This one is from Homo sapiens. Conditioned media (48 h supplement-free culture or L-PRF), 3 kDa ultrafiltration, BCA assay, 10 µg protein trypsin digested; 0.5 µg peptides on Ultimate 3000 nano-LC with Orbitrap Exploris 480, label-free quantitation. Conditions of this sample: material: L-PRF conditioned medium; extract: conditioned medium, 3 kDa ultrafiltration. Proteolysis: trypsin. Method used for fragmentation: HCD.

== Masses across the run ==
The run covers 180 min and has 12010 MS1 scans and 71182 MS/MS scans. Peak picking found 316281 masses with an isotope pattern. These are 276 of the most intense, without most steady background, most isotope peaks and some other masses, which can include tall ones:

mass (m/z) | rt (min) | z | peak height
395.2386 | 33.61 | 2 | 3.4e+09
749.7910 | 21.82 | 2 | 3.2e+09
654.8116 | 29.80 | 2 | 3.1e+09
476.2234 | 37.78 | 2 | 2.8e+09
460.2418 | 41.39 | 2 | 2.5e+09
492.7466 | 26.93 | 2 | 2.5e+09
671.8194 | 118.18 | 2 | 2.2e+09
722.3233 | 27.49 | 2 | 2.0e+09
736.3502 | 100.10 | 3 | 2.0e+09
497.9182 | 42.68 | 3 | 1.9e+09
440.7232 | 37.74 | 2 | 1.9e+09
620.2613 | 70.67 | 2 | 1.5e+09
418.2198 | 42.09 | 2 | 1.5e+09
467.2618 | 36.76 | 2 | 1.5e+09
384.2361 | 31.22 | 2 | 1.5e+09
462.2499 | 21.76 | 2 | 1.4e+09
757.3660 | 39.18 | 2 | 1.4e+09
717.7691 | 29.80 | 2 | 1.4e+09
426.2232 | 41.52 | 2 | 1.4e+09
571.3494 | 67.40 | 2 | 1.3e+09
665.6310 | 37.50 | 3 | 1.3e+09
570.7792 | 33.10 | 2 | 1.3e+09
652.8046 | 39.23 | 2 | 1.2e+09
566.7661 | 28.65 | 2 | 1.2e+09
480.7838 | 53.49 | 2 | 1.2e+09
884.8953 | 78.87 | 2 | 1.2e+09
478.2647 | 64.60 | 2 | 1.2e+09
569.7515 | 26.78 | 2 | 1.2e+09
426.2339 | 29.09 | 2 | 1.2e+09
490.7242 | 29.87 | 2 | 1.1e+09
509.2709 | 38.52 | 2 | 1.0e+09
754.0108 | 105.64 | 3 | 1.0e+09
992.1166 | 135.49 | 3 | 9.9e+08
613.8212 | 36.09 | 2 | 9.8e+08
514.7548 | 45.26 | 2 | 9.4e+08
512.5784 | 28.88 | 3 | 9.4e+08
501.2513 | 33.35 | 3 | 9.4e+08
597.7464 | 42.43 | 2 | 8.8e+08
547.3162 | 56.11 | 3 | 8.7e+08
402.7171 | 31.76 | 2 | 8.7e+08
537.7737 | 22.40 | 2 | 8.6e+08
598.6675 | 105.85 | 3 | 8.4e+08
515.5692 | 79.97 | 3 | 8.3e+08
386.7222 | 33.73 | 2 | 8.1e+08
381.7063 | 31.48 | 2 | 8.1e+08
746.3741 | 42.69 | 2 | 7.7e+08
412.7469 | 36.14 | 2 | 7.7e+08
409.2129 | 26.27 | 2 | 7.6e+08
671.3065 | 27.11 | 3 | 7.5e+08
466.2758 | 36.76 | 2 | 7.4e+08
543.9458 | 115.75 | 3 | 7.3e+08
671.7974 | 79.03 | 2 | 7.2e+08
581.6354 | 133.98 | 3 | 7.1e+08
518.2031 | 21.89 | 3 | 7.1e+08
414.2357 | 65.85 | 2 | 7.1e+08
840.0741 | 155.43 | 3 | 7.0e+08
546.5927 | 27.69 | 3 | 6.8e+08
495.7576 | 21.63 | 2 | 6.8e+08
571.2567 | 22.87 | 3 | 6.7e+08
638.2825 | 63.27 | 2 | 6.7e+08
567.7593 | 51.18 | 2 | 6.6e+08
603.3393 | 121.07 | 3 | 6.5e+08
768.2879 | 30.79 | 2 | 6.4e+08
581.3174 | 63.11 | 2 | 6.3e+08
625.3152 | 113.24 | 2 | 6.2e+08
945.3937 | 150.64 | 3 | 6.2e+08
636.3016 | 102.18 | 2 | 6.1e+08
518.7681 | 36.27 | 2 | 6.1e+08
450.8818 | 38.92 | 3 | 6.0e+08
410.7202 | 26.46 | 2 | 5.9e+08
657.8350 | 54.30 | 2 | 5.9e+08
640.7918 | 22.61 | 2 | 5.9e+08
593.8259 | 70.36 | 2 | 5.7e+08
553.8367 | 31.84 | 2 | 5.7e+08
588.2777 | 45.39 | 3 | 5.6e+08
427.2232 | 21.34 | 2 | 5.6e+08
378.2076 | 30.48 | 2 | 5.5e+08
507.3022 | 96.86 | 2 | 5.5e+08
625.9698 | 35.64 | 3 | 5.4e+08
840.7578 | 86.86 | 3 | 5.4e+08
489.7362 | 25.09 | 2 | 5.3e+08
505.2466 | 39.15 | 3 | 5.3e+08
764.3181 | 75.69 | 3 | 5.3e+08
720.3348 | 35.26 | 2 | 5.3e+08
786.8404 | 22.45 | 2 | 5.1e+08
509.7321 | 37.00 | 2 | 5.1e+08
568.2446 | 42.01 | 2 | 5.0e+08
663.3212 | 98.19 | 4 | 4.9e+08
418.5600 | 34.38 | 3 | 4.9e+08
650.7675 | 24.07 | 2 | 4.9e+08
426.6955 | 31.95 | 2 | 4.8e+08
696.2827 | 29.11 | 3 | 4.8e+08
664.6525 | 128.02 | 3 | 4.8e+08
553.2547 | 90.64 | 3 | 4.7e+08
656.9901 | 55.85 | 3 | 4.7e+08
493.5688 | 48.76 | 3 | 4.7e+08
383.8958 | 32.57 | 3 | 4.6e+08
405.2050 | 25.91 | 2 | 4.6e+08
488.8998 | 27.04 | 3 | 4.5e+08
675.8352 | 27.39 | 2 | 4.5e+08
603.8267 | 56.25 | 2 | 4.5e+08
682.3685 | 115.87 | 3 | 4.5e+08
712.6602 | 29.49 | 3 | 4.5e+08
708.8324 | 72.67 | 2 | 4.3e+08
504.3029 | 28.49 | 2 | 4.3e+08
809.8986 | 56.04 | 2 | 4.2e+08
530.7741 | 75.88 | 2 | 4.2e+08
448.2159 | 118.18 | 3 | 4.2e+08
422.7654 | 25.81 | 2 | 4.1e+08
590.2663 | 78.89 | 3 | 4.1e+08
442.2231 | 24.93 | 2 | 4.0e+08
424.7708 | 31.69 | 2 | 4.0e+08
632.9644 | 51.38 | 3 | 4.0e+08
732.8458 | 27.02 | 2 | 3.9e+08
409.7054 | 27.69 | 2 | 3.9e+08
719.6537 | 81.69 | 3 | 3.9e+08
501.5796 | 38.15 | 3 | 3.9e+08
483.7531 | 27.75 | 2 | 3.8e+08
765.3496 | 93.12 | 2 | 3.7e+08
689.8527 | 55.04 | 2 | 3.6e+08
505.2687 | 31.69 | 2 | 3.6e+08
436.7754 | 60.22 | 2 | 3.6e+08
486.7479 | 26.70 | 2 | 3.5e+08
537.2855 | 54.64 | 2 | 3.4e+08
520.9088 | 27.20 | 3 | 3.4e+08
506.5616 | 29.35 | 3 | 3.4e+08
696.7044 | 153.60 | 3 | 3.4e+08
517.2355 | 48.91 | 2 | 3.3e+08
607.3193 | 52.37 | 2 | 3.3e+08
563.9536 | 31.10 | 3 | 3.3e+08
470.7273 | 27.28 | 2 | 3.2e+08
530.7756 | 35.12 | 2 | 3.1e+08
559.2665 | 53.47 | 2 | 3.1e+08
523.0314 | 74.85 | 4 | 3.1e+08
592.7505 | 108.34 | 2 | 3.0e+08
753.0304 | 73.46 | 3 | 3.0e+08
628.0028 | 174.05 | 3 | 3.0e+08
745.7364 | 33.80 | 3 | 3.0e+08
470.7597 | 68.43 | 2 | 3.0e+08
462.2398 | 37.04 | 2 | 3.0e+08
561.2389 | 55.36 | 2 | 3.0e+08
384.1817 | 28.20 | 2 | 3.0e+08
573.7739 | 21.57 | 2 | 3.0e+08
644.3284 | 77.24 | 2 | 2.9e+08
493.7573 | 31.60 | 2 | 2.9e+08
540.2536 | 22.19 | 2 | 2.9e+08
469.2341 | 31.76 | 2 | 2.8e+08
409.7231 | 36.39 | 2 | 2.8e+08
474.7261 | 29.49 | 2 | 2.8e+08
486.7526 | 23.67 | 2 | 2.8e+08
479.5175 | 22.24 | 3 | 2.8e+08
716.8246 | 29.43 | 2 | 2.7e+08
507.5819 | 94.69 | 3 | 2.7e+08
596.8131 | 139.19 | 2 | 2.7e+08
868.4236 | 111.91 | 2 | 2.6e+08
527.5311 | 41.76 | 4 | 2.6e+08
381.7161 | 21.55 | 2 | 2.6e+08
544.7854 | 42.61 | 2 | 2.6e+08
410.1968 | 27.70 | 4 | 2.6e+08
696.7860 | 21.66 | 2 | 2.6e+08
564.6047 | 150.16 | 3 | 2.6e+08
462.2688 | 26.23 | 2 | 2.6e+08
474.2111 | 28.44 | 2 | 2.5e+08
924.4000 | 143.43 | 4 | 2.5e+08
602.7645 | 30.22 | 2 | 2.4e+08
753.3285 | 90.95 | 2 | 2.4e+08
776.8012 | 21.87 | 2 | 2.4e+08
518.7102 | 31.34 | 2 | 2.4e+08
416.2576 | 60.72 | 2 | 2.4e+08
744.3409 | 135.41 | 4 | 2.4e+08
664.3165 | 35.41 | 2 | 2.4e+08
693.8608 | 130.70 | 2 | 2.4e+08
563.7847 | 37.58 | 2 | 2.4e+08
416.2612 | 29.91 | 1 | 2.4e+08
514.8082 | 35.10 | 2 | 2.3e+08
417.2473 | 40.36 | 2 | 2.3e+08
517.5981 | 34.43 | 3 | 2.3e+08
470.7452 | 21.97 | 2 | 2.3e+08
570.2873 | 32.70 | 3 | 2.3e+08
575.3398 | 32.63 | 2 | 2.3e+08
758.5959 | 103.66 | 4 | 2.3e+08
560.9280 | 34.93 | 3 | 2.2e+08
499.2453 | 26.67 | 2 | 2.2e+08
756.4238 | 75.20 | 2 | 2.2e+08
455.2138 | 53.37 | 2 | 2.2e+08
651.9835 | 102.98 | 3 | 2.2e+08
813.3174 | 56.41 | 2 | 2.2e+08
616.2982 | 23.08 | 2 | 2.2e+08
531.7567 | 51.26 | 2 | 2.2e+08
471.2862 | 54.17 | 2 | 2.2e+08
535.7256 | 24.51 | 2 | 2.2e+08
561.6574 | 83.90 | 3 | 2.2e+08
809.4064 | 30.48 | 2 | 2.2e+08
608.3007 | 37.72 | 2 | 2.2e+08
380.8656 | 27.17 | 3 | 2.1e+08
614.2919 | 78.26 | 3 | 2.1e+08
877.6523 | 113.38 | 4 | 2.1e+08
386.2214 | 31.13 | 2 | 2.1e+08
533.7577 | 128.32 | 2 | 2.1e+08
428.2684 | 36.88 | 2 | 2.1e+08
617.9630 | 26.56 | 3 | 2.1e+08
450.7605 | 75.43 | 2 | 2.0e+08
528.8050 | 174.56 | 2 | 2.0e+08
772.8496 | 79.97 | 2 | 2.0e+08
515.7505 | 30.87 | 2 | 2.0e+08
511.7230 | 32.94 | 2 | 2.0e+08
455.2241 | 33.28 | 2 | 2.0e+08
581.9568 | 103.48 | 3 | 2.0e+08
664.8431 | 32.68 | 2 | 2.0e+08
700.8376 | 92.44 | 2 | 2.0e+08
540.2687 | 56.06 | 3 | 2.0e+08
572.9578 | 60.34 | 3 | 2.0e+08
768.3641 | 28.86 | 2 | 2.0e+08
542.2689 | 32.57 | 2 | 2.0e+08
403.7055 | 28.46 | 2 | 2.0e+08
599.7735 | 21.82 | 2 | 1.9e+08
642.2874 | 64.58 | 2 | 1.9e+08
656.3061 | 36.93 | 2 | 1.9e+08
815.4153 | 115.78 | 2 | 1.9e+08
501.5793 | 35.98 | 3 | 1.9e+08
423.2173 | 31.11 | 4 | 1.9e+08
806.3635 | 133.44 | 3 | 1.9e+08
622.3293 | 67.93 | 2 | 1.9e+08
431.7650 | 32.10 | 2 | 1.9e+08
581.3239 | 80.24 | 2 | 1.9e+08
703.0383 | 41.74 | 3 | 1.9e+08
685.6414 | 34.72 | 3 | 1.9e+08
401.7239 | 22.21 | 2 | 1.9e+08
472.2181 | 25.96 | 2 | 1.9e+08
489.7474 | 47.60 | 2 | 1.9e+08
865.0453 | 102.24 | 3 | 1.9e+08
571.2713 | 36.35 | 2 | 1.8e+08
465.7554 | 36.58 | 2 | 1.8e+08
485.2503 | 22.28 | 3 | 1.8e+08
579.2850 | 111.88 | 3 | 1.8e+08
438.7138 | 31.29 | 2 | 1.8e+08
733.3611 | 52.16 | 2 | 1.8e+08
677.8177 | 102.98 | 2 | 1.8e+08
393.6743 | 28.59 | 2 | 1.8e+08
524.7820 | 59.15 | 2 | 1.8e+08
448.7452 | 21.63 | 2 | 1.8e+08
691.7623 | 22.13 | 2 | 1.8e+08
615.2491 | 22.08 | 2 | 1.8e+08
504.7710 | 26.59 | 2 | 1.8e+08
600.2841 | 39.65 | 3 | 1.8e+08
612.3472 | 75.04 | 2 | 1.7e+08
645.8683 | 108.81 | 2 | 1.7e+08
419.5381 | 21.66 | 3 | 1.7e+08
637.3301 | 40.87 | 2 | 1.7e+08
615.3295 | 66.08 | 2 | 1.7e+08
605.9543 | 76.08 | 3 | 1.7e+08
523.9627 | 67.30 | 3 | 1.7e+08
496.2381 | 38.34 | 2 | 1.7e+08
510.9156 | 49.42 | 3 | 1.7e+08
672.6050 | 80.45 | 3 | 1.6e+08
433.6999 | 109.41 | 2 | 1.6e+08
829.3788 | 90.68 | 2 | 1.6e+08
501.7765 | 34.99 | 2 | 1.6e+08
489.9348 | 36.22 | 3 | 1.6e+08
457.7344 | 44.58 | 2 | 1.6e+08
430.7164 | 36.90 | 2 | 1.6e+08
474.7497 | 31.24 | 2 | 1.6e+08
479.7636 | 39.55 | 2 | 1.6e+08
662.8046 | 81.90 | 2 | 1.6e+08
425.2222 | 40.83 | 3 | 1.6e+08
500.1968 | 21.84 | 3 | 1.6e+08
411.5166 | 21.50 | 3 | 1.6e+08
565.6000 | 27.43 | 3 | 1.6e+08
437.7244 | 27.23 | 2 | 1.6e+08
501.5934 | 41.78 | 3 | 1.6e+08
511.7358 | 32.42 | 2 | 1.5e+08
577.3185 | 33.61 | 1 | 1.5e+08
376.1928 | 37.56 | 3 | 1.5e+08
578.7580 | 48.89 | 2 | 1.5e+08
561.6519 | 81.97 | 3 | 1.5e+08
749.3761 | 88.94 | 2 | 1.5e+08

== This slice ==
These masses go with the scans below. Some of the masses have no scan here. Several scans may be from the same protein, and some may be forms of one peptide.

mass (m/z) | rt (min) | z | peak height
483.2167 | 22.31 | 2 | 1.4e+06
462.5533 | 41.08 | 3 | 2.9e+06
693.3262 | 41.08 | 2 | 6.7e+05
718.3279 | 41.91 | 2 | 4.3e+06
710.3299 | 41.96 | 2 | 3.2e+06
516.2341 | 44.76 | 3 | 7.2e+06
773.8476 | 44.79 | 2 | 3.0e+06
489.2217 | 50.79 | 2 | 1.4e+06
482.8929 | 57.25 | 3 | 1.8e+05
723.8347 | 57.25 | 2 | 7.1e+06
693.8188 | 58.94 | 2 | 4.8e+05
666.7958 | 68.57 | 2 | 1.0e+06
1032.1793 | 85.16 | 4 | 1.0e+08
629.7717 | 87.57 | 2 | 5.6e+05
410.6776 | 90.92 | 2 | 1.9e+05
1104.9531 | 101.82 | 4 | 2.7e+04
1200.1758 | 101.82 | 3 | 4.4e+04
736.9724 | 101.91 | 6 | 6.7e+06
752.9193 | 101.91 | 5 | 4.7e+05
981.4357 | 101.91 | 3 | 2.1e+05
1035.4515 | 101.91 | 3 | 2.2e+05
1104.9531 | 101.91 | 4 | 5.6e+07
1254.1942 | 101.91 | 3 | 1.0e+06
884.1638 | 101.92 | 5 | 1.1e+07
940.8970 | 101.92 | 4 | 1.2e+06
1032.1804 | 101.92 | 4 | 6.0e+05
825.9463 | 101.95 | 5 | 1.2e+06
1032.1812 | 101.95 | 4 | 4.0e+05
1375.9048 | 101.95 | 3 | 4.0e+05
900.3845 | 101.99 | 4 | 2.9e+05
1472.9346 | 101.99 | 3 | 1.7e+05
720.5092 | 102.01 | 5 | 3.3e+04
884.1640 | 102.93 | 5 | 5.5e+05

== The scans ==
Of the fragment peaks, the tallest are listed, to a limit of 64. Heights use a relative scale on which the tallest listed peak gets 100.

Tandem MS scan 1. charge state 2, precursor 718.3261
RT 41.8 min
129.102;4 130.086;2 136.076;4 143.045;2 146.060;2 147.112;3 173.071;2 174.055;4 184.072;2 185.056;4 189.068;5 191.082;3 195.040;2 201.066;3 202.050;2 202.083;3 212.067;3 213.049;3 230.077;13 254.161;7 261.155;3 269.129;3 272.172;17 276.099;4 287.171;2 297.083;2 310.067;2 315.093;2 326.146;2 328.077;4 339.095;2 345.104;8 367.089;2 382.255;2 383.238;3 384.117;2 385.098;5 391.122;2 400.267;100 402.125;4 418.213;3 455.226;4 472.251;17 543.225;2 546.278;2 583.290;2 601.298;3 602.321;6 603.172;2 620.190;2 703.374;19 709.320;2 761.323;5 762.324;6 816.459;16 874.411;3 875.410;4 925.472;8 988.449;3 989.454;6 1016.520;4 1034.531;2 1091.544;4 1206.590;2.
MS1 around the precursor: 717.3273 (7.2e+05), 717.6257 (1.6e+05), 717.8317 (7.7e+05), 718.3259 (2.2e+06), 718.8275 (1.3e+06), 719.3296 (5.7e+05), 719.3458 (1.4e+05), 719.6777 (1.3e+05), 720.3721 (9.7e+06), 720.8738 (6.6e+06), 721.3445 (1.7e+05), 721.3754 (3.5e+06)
Identified fragments:
* 129.102 = y1-H2O+
* 130.086 = y1-NH3+
* 147.112 = y1+
* 202.083 = a2+
* 212.067 = b2-H2O+
* 213.049 = b2-NH3+
* 230.077 = b2+
* 254.161 = int. PR
* 276.099 = int. GW(+31.99)
* 328.077 = b3-NH3+
* 345.104 = b3+
* 382.255 = y3-H2O+
* 383.238 = y3-NH3+
* 384.117 = b4-H2O+
* 385.098 = b4-NH3+
* 391.122 = int. DGW(+31.99)
* 400.267 = y3+
* 402.125 = b4+
* 546.278 = y9++
* 602.321 = y5+
* 603.172 = b5-NH3+
* 620.190 = b5+
* 703.374 = y6+
* 709.320 = prec-H2O++
* 816.459 = y7+
* 1016.520 = y8-H2O+
* 1034.531 = y8+
* 1091.544 = y9+
* 1206.590 = y10+
Peptide matches:
1) DNDGW(+31.99)LTSDPRK (prob. 0.90)

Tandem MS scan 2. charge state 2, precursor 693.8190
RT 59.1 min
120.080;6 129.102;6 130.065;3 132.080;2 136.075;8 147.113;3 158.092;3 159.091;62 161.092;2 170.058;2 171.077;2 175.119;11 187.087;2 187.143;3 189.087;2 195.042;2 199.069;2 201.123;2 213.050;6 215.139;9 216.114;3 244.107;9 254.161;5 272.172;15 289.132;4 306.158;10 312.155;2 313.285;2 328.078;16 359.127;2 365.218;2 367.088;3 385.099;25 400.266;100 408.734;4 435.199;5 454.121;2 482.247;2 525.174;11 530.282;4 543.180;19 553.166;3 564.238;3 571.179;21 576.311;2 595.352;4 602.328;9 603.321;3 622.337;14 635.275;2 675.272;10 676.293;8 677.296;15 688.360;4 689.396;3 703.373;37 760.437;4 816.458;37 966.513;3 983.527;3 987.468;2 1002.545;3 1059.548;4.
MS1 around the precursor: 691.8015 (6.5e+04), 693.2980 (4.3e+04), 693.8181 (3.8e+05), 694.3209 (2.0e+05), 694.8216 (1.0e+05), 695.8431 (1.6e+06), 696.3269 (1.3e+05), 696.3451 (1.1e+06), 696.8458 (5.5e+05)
Compared with scan 1, the neutral mass is about 49.01 Da lighter. Recurring here: scan 1's y1+, y3+, y5+, y6+ and y7+. Shifted by that mass: scan 1's b5+ to 571.179.
Identified fragments:
* 129.102 = y1-H2O+
* 147.113 = y1+
* 159.091 = immonium W
* 161.092 = int. TS-CO
* 171.077 = int. TS-H2O
* 187.143 = int. LT-CO
* 189.087 = int. TS
* 195.042 = b2-H2O+
* 213.050 = b2+
* 215.139 = int. LT
* 216.114 = int. GW-CO
* 244.107 = int. GW
* 254.161 = int. PR
* 328.078 = b3+
* 367.088 = b4-H2O+
* 385.099 = b4+
* 400.266 = y3+
* 408.734 = y7++
* 530.282 = y9++
* 543.180 = a5+
* 553.166 = b5-H2O+
* 571.179 = b5+
* 602.328 = y5+
* 703.373 = y6+
* 816.458 = y7+
* 1002.545 = y8+
* 1059.548 = y9+
Peptide matches:
1) DN(-17.03)DGWLTSDPRK (prob. 0.75)

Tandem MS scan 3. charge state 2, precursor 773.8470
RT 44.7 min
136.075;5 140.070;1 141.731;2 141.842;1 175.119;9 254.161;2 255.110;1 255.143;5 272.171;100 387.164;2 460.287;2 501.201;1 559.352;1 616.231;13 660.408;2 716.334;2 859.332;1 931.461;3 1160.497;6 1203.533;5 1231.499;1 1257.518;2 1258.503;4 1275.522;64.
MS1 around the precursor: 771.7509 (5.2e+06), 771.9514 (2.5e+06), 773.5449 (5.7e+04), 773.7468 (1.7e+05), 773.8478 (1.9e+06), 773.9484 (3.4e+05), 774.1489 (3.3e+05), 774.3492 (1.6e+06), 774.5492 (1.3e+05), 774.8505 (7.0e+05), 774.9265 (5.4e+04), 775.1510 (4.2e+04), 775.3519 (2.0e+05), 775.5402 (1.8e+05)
Identified fragments:
* 175.119 = y1+
* 254.161 = y2-H2O+
* 255.110 = b2-NH3+
* 255.143 = y2-NH3+
* 272.171 = y2+
* 387.164 = b3+
* 501.201 = b4+
* 616.231 = b5+
* 716.334 = y12++
* 859.332 = b7+
* 931.461 = y8+
* 1160.497 = b10+
* 1257.518 = b11-H2O+
* 1258.503 = b11-NH3+
* 1275.522 = b11+
Peptide matches:
1) DRDNDGWLTSDPR (prob. 0.99)

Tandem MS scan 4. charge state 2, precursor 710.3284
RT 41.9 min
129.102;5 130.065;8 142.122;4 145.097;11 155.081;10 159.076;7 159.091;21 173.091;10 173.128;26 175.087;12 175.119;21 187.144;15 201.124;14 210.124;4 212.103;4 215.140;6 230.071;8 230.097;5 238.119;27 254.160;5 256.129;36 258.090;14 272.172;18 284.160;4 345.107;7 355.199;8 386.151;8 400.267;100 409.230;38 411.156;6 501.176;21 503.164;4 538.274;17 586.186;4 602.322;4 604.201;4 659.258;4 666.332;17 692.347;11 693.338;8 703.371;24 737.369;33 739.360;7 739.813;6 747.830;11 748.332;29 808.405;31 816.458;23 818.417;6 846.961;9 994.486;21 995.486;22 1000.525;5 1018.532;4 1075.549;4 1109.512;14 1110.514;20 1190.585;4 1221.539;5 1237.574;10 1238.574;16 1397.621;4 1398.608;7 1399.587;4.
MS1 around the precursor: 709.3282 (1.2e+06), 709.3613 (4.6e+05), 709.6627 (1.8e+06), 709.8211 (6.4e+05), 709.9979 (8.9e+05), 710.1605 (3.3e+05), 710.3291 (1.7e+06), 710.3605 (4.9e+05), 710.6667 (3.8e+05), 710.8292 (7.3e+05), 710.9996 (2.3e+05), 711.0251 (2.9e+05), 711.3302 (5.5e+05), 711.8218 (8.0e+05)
Relative to scan 1, the neutral mass is about 16.00 Da lighter. Recurring here: scan 1's b3+, y3+, y5+, y6+ and y7+. Shifted by that mass, divided by the ion's charge: scan 1's b5+ to 604.201, y8+ to 1018.532, y9+ to 1075.549, y9++ to 538.274, y10+ to 1190.585.
Identified fragments:
* 129.102 = y1-H2O+
* 159.091 = immonium W
* 345.107 = b3+
* 400.267 = y3+
* 538.274 = y9++
* 586.186 = b5-H2O+
* 602.322 = y5+
* 604.201 = b5+
* 703.371 = y6+
* 816.458 = y7+
* 1000.525 = y8-H2O+
* 1018.532 = y8+
* 1075.549 = y9+
* 1190.585 = y10+
Peptide matches:
1) DNDGW(+15.99)LTSDPRK (prob. 0.90)

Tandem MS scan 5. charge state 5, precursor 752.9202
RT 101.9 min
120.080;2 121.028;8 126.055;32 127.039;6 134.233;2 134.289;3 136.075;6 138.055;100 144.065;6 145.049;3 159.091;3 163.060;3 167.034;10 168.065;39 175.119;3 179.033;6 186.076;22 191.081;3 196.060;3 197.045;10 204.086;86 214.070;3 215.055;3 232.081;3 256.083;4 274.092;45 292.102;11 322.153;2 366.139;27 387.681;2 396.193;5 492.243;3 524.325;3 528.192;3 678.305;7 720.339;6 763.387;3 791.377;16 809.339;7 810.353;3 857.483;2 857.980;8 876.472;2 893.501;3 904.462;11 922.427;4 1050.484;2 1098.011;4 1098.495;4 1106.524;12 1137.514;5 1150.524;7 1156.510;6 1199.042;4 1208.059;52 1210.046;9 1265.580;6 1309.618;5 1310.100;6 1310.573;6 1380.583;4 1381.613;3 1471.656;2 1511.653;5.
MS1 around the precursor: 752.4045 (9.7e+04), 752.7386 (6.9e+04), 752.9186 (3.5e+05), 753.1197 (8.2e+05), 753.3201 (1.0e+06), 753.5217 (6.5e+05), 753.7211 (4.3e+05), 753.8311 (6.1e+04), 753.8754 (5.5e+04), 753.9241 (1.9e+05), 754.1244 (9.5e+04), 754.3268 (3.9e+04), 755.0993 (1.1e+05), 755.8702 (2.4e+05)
Identified fragments: no ion series assigned
Peptide matches: no peptide assigned

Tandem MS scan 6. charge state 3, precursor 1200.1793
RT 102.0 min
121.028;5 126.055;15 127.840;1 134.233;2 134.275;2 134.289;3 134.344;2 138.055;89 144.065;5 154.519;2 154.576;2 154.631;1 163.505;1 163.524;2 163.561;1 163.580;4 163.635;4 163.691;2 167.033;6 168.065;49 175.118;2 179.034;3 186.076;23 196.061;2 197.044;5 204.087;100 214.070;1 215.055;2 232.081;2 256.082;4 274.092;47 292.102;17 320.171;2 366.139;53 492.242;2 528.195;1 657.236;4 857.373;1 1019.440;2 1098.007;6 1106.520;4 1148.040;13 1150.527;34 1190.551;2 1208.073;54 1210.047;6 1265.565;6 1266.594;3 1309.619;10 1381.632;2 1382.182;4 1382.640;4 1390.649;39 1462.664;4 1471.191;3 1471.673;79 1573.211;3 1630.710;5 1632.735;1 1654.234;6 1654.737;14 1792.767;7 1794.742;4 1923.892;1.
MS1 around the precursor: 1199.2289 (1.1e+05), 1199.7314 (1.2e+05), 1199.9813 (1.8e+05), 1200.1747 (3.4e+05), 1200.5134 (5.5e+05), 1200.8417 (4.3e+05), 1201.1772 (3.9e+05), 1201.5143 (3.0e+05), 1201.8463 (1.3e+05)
Identified fragments: no ion series assigned
Peptide matches: none found

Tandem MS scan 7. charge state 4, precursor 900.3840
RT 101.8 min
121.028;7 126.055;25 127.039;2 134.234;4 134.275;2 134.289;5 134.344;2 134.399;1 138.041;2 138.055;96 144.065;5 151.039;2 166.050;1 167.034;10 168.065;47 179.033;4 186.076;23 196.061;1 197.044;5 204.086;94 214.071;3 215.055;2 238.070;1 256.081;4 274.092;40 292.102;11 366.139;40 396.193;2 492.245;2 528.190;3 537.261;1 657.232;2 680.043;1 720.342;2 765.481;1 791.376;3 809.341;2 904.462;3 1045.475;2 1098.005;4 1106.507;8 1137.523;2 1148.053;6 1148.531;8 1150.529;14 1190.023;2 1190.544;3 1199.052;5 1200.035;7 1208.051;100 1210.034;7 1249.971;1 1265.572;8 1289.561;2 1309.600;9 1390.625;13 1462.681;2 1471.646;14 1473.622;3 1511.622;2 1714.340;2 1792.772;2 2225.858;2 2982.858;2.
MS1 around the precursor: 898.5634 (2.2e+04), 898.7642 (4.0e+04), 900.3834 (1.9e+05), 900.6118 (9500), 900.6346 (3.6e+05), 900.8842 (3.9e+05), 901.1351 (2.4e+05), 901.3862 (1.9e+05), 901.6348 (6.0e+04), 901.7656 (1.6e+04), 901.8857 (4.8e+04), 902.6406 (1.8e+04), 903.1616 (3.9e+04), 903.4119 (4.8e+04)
Identified fragments:
* 138.055 = HexNAc fragment oxonium
* 144.065 = HexNAc fragment oxonium
* 168.065 = HexNAc-2H2O oxonium
* 186.076 = HexNAc-H2O oxonium
* 204.086 = HexNAc oxonium
* 274.092 = NeuAc-H2O oxonium
* 292.102 = NeuAc oxonium
* 366.139 = HexHexNAc oxonium
* 396.193 = b8++
* 528.190 = Hex2HexNAc oxonium
* 657.232 = HexHexNAcNeuAc oxonium
* 720.342 = b7+
* 791.376 = b8+
* 904.462 = b9+
* 1045.475 = y10-NH3+
* 1106.507 = Y0++
* 1150.529 = b11+
* 1208.051 = Y1++
* 1309.600 = Y2++
* 1390.625 = Y3++
* 1471.646 = Y4++
Peptide matches:
1) YRGTAGNALMDGASQLMGEN(+1386.49)R (prob. 0.90)

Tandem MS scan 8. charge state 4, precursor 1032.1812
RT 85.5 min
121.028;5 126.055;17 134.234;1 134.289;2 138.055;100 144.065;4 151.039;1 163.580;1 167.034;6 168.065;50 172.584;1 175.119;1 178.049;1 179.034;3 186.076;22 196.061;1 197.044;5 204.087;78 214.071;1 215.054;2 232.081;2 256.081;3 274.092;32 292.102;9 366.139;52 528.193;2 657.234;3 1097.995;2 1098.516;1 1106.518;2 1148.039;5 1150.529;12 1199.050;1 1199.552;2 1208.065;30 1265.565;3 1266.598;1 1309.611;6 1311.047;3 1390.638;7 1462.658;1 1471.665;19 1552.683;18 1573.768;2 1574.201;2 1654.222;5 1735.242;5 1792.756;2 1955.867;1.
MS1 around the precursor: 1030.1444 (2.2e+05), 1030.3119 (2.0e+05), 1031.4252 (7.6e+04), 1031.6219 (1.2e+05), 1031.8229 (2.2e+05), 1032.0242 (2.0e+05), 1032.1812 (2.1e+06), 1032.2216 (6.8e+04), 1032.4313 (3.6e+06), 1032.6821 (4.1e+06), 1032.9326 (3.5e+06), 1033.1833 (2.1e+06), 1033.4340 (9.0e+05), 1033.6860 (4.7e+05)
Identified fragments: no ion series assigned
Peptide matches: no reliable match

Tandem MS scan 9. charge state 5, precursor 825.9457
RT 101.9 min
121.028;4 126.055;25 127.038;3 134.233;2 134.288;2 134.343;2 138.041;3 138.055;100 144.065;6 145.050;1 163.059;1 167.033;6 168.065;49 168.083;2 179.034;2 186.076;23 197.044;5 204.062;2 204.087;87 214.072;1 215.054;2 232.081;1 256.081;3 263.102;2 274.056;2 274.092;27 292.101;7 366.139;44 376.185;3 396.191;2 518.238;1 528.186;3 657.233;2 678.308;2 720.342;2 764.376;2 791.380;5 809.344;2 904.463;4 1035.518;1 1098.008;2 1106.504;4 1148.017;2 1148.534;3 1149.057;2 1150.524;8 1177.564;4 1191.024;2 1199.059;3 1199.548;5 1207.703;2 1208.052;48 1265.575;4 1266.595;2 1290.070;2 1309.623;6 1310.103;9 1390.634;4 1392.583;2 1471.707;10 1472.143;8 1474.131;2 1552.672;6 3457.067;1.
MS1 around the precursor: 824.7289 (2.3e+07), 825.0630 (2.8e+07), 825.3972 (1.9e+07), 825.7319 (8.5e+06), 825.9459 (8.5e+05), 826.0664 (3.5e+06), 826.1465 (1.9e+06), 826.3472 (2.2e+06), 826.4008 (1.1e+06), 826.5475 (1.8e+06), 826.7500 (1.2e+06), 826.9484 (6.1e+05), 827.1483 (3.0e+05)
Identified fragments:
* 138.055 = HexNAc fragment oxonium
* 144.065 = HexNAc fragment oxonium
* 168.065 = HexNAc-2H2O oxonium
* 186.076 = HexNAc-H2O oxonium
* 204.087 = HexNAc oxonium
* 274.092 = NeuAc-H2O oxonium
* 292.101 = NeuAc oxonium
* 366.139 = HexHexNAc oxonium
* 396.191 = b8++
* 528.186 = Hex2HexNAc oxonium
* 657.233 = HexHexNAcNeuAc oxonium
* 720.342 = b7+
* 791.380 = b8+
* 904.463 = b9+
* 1035.518 = b10+
* 1106.504 = Y0++
* 1150.524 = b11+
* 1208.052 = Y1++
* 1390.634 = Y3++
* 1552.672 = Y5++
Peptide matches:
1) YRGTAGNALMDGASQLMGEN(+1913.68)R (prob. 0.90)

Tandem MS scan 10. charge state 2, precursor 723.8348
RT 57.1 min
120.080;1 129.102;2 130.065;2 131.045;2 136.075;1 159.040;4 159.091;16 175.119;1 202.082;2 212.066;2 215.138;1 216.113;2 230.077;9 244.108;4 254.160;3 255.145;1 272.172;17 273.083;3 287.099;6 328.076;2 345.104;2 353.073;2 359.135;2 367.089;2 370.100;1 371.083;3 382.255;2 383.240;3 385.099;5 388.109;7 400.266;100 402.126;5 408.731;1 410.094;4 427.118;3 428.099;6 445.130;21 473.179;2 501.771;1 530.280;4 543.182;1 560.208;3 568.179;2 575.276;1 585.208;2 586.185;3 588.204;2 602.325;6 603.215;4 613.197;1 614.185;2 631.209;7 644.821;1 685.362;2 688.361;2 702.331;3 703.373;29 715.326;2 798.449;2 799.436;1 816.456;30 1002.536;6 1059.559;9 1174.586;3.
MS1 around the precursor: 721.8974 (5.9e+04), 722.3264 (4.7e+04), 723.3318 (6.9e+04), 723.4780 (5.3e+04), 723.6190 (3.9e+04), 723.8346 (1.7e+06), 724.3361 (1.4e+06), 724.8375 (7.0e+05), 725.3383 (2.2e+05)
Against scan 1, the neutral mass is about 11.02 Da heavier. Shared peaks include scan 1's y3+, y5+, y6+ and y7+. Shifted by that mass: that scan's b5+ to 631.209.
Identified fragments:
* 129.102 = y1-H2O+
* 131.045 = a1+
* 159.040 = b1+
* 159.091 = immonium W
* 202.082 = int. ND-CO
* 215.138 = int. LT
* 216.113 = int. GW-CO
* 230.077 = int. ND
* 244.108 = int. GW
* 254.160 = int. PR
* 273.083 = b2+
* 287.099 = int. NDG
* 359.135 = int. DGW
* 370.100 = b3-H2O+
* 371.083 = b3-NH3+
* 382.255 = y3-H2O+
* 383.240 = y3-NH3+
* 388.109 = b3+
* 400.266 = y3+
* 408.731 = y7++
* 427.118 = b4-H2O+
* 445.130 = b4+
* 473.179 = int. NDGW
* 501.771 = y8++
* 530.280 = y9++
* 602.325 = y5+
* 603.215 = a5+
* 613.197 = b5-H2O+
* 614.185 = b5-NH3+
* 631.209 = b5+
* 644.821 = y11++
* 685.362 = y6-H2O+
* 703.373 = y6+
* 715.326 = prec-NH3++
* 798.449 = y7-H2O+
* 799.436 = y7-NH3+
* 816.456 = y7+
* 1002.536 = y8+
* 1059.559 = y9+
* 1174.586 = y10+
Peptide matches:
1) (+43.01)-DNDGWLTSDPRK (prob. 0.85)

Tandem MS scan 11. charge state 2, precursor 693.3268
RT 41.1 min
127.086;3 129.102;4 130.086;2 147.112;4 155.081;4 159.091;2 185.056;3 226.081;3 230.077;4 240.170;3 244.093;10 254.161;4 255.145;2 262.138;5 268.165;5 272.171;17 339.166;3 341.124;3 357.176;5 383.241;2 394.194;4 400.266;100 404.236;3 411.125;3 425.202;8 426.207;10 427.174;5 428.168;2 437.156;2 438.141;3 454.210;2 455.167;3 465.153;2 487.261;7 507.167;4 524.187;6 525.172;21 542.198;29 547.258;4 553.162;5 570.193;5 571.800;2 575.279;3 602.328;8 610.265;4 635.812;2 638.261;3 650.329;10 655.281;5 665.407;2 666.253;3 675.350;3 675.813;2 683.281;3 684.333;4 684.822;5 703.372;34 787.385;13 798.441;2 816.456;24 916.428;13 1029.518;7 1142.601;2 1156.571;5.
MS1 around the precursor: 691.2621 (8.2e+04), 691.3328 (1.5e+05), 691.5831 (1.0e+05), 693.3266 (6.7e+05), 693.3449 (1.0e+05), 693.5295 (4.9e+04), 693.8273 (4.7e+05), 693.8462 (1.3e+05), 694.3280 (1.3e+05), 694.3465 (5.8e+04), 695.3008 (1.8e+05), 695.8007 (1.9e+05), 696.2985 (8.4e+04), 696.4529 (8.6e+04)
Relative to scan 4, this peptide measures about 34.00 Da lighter. Shared peaks include scan 4's y3+, y5+, y6+ and y7+. Moved by the same mass: scan 4's b5+ to 570.193, y10+ to 1156.571.
Identified fragments:
* 129.102 = y1-H2O+
* 130.086 = y1-NH3+
* 147.112 = y1+
* 159.091 = immonium W
* 230.077 = b2+
* 254.161 = int. PR
* 341.124 = int. D(-18.01)GW
* 383.241 = y3-NH3+
* 400.266 = y3+
* 454.210 = int. D(-18.01)GWL
* 455.167 = int. ND(-18.01)GW
* 542.198 = a5+
* 553.162 = b5-NH3+
* 570.193 = b5+
* 602.328 = y5+
* 635.812 = y11++
* 655.281 = a6+
* 666.253 = b6-NH3+
* 683.281 = b6+
* 703.372 = y6+
* 798.441 = y7-H2O+
* 816.456 = y7+
* 1156.571 = y10+
Peptide matches:
1) DND(-18.01)GWLTSDPRK (prob. 0.85)

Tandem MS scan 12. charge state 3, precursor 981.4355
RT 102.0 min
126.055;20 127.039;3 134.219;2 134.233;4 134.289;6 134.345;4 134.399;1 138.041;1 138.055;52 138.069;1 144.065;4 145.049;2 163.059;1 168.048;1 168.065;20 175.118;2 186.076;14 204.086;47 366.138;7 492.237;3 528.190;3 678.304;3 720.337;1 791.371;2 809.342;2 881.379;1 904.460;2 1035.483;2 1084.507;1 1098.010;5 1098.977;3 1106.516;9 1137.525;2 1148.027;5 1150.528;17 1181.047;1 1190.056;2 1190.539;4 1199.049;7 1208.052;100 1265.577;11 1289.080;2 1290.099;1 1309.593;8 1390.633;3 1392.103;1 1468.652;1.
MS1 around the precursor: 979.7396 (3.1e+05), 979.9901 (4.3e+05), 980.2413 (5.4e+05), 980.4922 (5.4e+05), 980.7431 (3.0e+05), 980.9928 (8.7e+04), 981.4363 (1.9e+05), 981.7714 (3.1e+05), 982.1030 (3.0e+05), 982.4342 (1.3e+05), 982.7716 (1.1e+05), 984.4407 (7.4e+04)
Identified fragments:
* 138.055 = HexNAc fragment oxonium
* 144.065 = HexNAc fragment oxonium
* 168.065 = HexNAc-2H2O oxonium
* 175.118 = y1+
* 186.076 = HexNAc-H2O oxonium
* 204.086 = HexNAc oxonium
* 366.138 = HexHexNAc oxonium
* 528.190 = Hex2HexNAc oxonium
* 720.337 = b7+
* 791.371 = b8+
* 904.460 = b9+
* 1106.516 = Y0++
* 1150.528 = b11+
* 1208.052 = Y1++
* 1309.593 = Y2++
* 1390.633 = Y3++
Peptide matches:
1) YRGTAGNALMDGASQLMGEN(+730.26)R (prob. 0.90)

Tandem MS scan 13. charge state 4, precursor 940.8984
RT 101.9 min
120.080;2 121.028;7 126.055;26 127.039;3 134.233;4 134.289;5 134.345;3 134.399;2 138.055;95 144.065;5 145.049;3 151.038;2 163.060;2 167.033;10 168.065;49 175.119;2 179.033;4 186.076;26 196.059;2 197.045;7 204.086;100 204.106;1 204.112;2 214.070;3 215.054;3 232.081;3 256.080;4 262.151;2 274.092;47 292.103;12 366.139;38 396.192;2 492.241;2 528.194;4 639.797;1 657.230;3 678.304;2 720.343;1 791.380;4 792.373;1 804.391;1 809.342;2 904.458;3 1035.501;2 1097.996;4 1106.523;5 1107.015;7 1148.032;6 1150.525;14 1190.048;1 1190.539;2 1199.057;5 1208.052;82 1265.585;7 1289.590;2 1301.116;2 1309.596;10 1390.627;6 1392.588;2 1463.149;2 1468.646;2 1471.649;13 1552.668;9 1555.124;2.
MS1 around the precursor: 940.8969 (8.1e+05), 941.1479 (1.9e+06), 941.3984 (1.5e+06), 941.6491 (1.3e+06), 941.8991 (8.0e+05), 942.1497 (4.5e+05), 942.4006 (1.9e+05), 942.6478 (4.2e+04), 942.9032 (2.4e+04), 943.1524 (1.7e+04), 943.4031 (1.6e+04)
Identified fragments:
* 138.055 = HexNAc fragment oxonium
* 144.065 = HexNAc fragment oxonium
* 168.065 = HexNAc-2H2O oxonium
* 175.119 = y1+
* 186.076 = HexNAc-H2O oxonium
* 204.086 = HexNAc oxonium
* 274.092 = NeuAc-H2O oxonium
* 292.103 = NeuAc oxonium
* 366.139 = HexHexNAc oxonium
* 396.192 = b8++
* 528.194 = Hex2HexNAc oxonium
* 639.797 = b13++
* 657.230 = HexHexNAcNeuAc oxonium
* 720.343 = b7+
* 791.380 = b8+
* 904.458 = b9+
* 1035.501 = b10+
* 1106.523 = Y0++
* 1107.015 = Y0++ M+1
* 1150.525 = b11+
* 1190.539 = b12-NH3+
* 1208.052 = Y1++
* 1309.596 = Y2++
* 1390.627 = Y3++
* 1471.649 = Y4++
* 1552.668 = Y5++
Peptide matches:
1) YRGTAGNALMDGASQLMGEN(+1548.54)R (prob. 0.90)

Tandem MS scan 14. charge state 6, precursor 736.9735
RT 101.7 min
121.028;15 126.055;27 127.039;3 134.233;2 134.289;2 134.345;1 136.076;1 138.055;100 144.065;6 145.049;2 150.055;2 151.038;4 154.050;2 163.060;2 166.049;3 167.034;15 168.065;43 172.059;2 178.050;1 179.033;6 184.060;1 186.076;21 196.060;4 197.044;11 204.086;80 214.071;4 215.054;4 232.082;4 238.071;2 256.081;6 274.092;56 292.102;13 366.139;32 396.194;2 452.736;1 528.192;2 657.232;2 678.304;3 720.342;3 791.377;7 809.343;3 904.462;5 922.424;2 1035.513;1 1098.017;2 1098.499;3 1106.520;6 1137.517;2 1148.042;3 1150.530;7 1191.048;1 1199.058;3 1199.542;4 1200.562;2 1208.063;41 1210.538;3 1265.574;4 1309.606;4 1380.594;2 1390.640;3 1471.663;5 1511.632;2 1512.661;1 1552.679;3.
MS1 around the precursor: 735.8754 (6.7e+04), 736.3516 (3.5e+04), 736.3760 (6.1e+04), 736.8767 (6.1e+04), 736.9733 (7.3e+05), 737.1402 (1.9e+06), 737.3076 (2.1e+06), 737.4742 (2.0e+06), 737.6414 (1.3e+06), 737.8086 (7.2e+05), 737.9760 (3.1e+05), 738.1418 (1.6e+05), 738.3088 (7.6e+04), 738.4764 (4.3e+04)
Identified fragments:
* 136.076 = immonium Y
* 138.055 = HexNAc fragment oxonium
* 144.065 = HexNAc fragment oxonium
* 168.065 = HexNAc-2H2O oxonium
* 186.076 = HexNAc-H2O oxonium
* 204.086 = HexNAc oxonium
* 274.092 = NeuAc-H2O oxonium
* 292.102 = NeuAc oxonium
* 366.139 = HexHexNAc oxonium
* 396.194 = b8++
* 452.736 = b9++
* 528.192 = Hex2HexNAc oxonium
* 657.232 = HexHexNAcNeuAc oxonium
* 720.342 = b7+
* 791.377 = b8+
* 904.462 = b9+
* 1035.513 = b10+
* 1106.520 = Y0++
* 1150.530 = b11+
* 1208.063 = Y1++
* 1309.606 = Y2++
* 1552.679 = Y5++
Peptide matches:
1) YRGTAGNALMDGASQLMGEN(+2204.77)R (prob. 0.90)

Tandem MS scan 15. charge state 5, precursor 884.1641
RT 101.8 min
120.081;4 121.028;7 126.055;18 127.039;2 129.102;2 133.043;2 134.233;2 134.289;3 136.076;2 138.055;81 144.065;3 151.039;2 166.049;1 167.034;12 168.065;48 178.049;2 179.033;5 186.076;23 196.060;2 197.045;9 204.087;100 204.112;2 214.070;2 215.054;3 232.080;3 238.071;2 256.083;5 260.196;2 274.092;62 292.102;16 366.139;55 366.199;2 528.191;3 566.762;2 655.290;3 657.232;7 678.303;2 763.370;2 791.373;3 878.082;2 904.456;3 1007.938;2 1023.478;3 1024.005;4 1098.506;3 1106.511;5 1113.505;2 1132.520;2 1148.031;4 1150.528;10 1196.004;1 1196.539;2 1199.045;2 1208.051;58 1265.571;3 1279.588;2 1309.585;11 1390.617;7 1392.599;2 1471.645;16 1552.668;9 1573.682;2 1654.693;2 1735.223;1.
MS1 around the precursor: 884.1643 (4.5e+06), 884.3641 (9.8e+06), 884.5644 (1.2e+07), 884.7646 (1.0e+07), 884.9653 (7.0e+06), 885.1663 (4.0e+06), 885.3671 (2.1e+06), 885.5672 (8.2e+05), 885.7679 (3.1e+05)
Identified fragments: no ion series assigned
Peptide matches: unidentified

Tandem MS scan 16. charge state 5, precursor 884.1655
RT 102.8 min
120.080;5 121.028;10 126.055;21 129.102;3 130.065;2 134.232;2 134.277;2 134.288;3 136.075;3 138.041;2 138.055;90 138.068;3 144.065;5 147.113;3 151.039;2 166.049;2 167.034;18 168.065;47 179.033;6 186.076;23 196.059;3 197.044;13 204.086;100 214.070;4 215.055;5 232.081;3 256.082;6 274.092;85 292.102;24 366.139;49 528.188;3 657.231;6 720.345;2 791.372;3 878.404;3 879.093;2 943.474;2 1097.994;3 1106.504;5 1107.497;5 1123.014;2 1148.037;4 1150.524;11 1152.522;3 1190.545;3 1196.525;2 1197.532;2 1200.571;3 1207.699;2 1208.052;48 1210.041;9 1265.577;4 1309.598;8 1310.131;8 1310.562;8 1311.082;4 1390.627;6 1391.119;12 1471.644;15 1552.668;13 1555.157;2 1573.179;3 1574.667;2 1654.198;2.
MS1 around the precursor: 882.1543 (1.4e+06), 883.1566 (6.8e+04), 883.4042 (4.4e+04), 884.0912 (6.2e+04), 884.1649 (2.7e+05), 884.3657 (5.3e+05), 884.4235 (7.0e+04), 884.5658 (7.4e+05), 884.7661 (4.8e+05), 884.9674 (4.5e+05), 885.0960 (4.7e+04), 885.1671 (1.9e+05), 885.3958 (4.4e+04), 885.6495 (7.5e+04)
Identified fragments: no ion series assigned
Peptide matches: not identified

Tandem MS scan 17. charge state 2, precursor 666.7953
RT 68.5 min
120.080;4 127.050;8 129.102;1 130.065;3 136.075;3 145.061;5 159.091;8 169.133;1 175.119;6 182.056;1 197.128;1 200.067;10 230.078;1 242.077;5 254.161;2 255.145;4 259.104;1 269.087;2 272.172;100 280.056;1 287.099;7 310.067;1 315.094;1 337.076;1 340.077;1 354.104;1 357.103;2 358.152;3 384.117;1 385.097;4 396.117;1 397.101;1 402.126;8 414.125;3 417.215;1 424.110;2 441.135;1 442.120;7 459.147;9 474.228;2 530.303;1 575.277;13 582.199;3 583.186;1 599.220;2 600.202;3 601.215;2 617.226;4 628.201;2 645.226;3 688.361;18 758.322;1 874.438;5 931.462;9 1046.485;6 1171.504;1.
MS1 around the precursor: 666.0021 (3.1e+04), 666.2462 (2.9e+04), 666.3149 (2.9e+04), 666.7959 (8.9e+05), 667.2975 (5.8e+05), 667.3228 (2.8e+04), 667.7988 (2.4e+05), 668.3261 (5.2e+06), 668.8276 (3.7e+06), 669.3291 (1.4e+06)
Identified fragments:
* 145.061 = a1+
* 159.091 = immonium W
* 175.119 = y1+
* 230.078 = int. ND
* 254.161 = y2-H2O+
* 255.145 = y2-NH3+
* 259.104 = a2+
* 269.087 = b2-H2O+
* 272.172 = y2+
* 287.099 = b2+
* 384.117 = b3-H2O+
* 385.097 = b3-NH3+
* 402.126 = b3+
* 441.135 = b4-H2O+
* 442.120 = b4-NH3+
* 459.147 = b4+
* 474.228 = y4+
* 575.277 = y5+
* 617.226 = a5+
* 628.201 = b5-NH3+
* 645.226 = b5+
* 688.361 = y6+
* 874.438 = y7+
* 931.462 = y8+
* 1046.485 = y9+
Peptide matches:
1) (+57.02)-DNDGWLTSDPR (prob. 0.50)
2) D(+57.02)NDGWLTSDPR (prob. 0.15)

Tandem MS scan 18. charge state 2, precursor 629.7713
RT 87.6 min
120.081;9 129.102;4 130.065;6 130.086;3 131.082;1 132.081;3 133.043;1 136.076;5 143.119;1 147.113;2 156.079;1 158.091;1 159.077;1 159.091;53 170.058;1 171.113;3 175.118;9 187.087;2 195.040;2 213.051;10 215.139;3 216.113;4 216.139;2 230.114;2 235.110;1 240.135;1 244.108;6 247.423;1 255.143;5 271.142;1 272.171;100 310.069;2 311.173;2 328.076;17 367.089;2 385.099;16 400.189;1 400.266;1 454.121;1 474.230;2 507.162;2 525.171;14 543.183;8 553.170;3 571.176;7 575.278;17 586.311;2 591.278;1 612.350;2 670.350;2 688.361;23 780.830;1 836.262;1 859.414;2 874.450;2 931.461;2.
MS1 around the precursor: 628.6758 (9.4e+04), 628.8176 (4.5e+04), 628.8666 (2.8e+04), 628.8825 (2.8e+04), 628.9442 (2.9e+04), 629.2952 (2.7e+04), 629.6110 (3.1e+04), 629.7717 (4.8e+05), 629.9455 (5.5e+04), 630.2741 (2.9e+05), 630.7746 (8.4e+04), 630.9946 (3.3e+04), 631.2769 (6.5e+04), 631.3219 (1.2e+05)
Relative to scan 3, the neutral mass is about 288.15 Da lighter. Shared peaks include that scan's y1+, y2+ and y8+. Shifted by that mass: that scan's b4+ to 213.051 (b2+ here), b5+ to 328.076 (b3+ here), b7+ to 571.176 (b5+ here).
Identified fragments:
* 158.091 = y1-NH3+
* 159.091 = immonium W
* 175.118 = y1+
* 195.040 = b2-H2O+
* 213.051 = b2+
* 215.139 = int. LT
* 216.113 = int. GW-CO
* 244.108 = int. GW
* 255.143 = y2-NH3+
* 272.171 = y2+
* 310.069 = b3-H2O+
* 328.076 = b3+
* 367.089 = b4-H2O+
* 385.099 = b4+
* 474.230 = y4+
* 543.183 = a5+
* 553.170 = b5-H2O+
* 571.176 = b5+
* 575.278 = y5+
* 670.350 = y6-H2O+
* 688.361 = y6+
* 931.461 = y8+
Peptide matches:
1) DN(-17.03)DGWLTSDPR (prob. 0.75)

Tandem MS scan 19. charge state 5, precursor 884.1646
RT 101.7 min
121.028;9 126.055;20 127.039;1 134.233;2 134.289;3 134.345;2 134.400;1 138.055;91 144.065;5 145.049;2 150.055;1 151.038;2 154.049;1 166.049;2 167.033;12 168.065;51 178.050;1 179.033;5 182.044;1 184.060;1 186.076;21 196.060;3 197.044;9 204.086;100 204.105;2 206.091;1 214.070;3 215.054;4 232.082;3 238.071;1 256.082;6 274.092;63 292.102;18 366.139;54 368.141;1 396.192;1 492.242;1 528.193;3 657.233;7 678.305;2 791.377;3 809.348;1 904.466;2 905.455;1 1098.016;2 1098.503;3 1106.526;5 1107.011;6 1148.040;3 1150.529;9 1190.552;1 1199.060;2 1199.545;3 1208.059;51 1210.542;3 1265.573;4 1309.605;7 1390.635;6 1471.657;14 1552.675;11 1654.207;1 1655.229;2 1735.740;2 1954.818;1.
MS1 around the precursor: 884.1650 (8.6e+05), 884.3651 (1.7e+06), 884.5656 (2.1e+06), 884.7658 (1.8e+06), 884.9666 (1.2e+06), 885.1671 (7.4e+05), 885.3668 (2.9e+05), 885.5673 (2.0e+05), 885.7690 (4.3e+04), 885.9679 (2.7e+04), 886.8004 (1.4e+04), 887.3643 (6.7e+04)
Identified fragments: no ion series assigned
Peptide matches: unassigned

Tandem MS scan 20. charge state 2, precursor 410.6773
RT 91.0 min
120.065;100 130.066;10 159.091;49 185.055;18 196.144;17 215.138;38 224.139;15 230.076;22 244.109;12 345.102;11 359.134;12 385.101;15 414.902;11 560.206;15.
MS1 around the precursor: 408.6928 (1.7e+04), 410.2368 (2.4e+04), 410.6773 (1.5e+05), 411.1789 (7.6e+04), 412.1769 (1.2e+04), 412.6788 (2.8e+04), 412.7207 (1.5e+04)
Identified fragments:
* 120.065 = y1+
* 159.091 = immonium W
* 215.138 = y2-H2O+
* 230.076 = b2+
* 244.109 = int. GW
* 345.102 = b3+
* 359.134 = int. DGW
* 385.101 = b4-NH3+
Peptide matches:
1) DNDGWLT (prob. 0.85)

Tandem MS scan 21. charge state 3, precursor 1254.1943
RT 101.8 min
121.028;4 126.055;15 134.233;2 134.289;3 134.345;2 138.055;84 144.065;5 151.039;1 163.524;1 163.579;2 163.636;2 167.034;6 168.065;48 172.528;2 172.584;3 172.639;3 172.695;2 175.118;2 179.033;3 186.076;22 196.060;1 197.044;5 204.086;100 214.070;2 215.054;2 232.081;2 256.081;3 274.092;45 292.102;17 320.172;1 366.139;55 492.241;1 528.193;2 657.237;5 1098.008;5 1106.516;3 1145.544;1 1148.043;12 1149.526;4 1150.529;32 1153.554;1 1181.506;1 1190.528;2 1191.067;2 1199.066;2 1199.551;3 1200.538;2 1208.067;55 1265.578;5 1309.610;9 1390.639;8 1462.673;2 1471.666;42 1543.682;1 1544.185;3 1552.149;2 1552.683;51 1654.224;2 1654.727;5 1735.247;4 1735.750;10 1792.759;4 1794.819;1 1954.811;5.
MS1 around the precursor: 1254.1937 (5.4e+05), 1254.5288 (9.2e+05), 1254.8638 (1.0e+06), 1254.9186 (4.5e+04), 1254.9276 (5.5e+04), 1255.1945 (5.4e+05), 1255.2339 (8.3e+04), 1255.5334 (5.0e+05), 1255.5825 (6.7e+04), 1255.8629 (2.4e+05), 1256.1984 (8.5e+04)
Identified fragments:
* 138.055 = HexNAc fragment oxonium
* 144.065 = HexNAc fragment oxonium
* 168.065 = HexNAc-2H2O oxonium
* 175.118 = y1+
* 186.076 = HexNAc-H2O oxonium
* 204.086 = HexNAc oxonium
* 274.092 = NeuAc-H2O oxonium
* 292.102 = NeuAc oxonium
* 320.172 = b2+
* 366.139 = HexHexNAc oxonium
* 528.193 = Hex2HexNAc oxonium
* 657.237 = HexHexNAcNeuAc oxonium
* 1106.516 = Y0++
* 1150.529 = b11+
* 1190.528 = b12-NH3+
* 1208.067 = Y1++
* 1309.610 = Y2++
* 1390.639 = Y3++
* 1471.666 = Y4++
* 1552.683 = Y5++
* 1794.819 = b18+
Peptide matches:
1) YRGTAGNALMDGASQLMGEN(+1548.54)R (prob. 0.90)

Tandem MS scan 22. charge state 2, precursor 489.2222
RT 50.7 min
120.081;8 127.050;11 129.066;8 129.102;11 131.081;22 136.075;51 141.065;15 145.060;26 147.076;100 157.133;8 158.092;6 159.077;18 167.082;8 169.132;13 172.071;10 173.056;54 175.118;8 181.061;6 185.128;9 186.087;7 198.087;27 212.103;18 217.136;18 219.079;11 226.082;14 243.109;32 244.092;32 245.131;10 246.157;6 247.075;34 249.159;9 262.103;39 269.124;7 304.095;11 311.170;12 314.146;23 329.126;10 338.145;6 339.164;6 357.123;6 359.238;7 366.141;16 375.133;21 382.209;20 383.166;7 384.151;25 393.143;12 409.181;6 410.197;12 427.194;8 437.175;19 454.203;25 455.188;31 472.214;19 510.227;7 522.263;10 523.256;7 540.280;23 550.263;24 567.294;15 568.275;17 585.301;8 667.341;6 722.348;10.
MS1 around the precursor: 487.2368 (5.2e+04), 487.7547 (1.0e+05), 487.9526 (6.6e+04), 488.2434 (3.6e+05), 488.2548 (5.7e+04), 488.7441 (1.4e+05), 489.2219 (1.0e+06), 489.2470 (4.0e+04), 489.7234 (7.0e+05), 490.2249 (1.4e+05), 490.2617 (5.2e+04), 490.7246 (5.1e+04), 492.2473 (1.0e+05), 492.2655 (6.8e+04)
Identified fragments:
* 129.066 = y2-H2O+
* 131.081 = a2+
* 141.065 = b2-H2O+
* 147.076 = y2+
* 159.077 = b2+
* 212.103 = b3-H2O+
* 243.109 = int. AGN
* 244.092 = y3-H2O+
* 262.103 = y3+
* 269.124 = b4-H2O+
* 304.095 = int. MDG
* 314.146 = int. AGNA
* 375.133 = y4-H2O+
* 383.166 = b5-H2O+
* 384.151 = b5-NH3+
* 393.143 = y4+
* 454.203 = b6-H2O+
* 455.188 = b6-NH3+
* 472.214 = b6+
* 567.294 = b7-H2O+
* 568.275 = b7-NH3+
* 585.301 = b7+
Peptide matches:
1) GTAGNALMDGA (prob. 0.99)

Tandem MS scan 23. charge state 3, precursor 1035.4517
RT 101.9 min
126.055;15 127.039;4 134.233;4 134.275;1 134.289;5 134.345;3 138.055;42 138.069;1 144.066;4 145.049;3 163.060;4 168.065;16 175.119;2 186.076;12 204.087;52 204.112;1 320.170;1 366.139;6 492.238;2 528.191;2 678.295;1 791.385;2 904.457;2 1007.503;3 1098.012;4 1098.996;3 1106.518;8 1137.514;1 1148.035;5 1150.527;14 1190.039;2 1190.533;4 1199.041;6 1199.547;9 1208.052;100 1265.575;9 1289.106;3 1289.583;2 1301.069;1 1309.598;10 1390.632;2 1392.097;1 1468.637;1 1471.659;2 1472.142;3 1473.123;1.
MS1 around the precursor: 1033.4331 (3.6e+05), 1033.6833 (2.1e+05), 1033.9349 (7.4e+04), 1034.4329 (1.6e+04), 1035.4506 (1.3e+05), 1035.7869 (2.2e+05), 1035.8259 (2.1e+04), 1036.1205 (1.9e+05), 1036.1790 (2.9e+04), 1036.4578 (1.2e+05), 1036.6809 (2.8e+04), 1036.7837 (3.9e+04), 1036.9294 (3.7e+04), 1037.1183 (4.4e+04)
Identified fragments:
* 138.055 = HexNAc fragment oxonium
* 144.066 = HexNAc fragment oxonium
* 168.065 = HexNAc-2H2O oxonium
* 175.119 = y1+
* 186.076 = HexNAc-H2O oxonium
* 204.087 = HexNAc oxonium
* 320.170 = b2+
* 366.139 = HexHexNAc oxonium
* 528.191 = Hex2HexNAc oxonium
* 791.385 = b8+
* 904.457 = b9+
* 1106.518 = Y0++
* 1150.527 = b11+
* 1190.533 = b12-NH3+
* 1208.052 = Y1++
* 1309.598 = Y2++
* 1390.632 = Y3++
* 1471.659 = Y4++
Peptide matches:
1) YRGTAGNALMDGASQLMGEN(+892.32)R (prob. 0.90)

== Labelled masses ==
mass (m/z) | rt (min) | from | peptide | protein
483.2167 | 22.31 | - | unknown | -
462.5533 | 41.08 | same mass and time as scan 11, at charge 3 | DND(-18.01)GWLTSDPRK | FGB
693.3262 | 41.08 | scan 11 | DND(-18.01)GWLTSDPRK | FGB
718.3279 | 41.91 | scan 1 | DNDGW(+31.99)LTSDPRK | FGB
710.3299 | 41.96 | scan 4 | DNDGW(+15.99)LTSDPRK | FGB
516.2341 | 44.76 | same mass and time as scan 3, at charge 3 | DRDNDGWLTSDPR | FGB
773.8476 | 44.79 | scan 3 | DRDNDGWLTSDPR | FGB
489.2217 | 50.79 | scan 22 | GTAGNALMDGA | FGB
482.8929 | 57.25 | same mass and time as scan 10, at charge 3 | (+43.01)-DNDGWLTSDPRK | FGB
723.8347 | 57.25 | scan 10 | (+43.01)-DNDGWLTSDPRK | FGB
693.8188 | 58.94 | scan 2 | DN(-17.03)DGWLTSDPRK (uncertain) | FGB, if the peptide is right
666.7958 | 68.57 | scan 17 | (+57.02)-DNDGWLTSDPR (only a guess) | FGB, if the peptide is right
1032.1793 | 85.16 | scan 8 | unknown | -
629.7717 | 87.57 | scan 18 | DN(-17.03)DGWLTSDPR (uncertain) | FGB, if the peptide is right
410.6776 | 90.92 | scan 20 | DNDGWLT | FGB
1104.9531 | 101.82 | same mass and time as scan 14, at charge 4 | YRGTAGNALMDGASQLMGEN(+2204.77)R | FGB
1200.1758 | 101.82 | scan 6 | unknown | -
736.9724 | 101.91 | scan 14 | YRGTAGNALMDGASQLMGEN(+2204.77)R | FGB
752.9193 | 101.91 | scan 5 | unknown | -
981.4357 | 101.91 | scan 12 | YRGTAGNALMDGASQLMGEN(+730.26)R | FGB
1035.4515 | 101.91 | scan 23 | YRGTAGNALMDGASQLMGEN(+892.32)R | FGB
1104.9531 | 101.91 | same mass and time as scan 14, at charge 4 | YRGTAGNALMDGASQLMGEN(+2204.77)R | FGB
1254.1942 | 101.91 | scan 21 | YRGTAGNALMDGASQLMGEN(+1548.54)R | FGB
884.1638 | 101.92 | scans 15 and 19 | unknown | -
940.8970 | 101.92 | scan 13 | YRGTAGNALMDGASQLMGEN(+1548.54)R | FGB
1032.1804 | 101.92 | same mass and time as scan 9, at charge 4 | YRGTAGNALMDGASQLMGEN(+1913.68)R | FGB
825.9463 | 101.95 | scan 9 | YRGTAGNALMDGASQLMGEN(+1913.68)R | FGB
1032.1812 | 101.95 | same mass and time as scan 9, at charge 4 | YRGTAGNALMDGASQLMGEN(+1913.68)R | FGB
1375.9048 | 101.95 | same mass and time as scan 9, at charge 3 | YRGTAGNALMDGASQLMGEN(+1913.68)R | FGB
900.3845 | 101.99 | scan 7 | YRGTAGNALMDGASQLMGEN(+1386.49)R | FGB
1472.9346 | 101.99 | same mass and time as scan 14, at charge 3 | YRGTAGNALMDGASQLMGEN(+2204.77)R | FGB
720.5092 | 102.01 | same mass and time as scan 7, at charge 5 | YRGTAGNALMDGASQLMGEN(+1386.49)R | FGB
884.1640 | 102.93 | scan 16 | unknown | -

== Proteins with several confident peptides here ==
- Scans 1, 3, 4, 7, 9, 10, 11, 12, 13, 14, 20, 21, 22 and 23: 5 peptides of Fibrinogen beta chain (FGB, P02675). These scans cover residues 375-395 and 409-422 of its 491 residues. Scans 2, 17 and 18 may belong here too.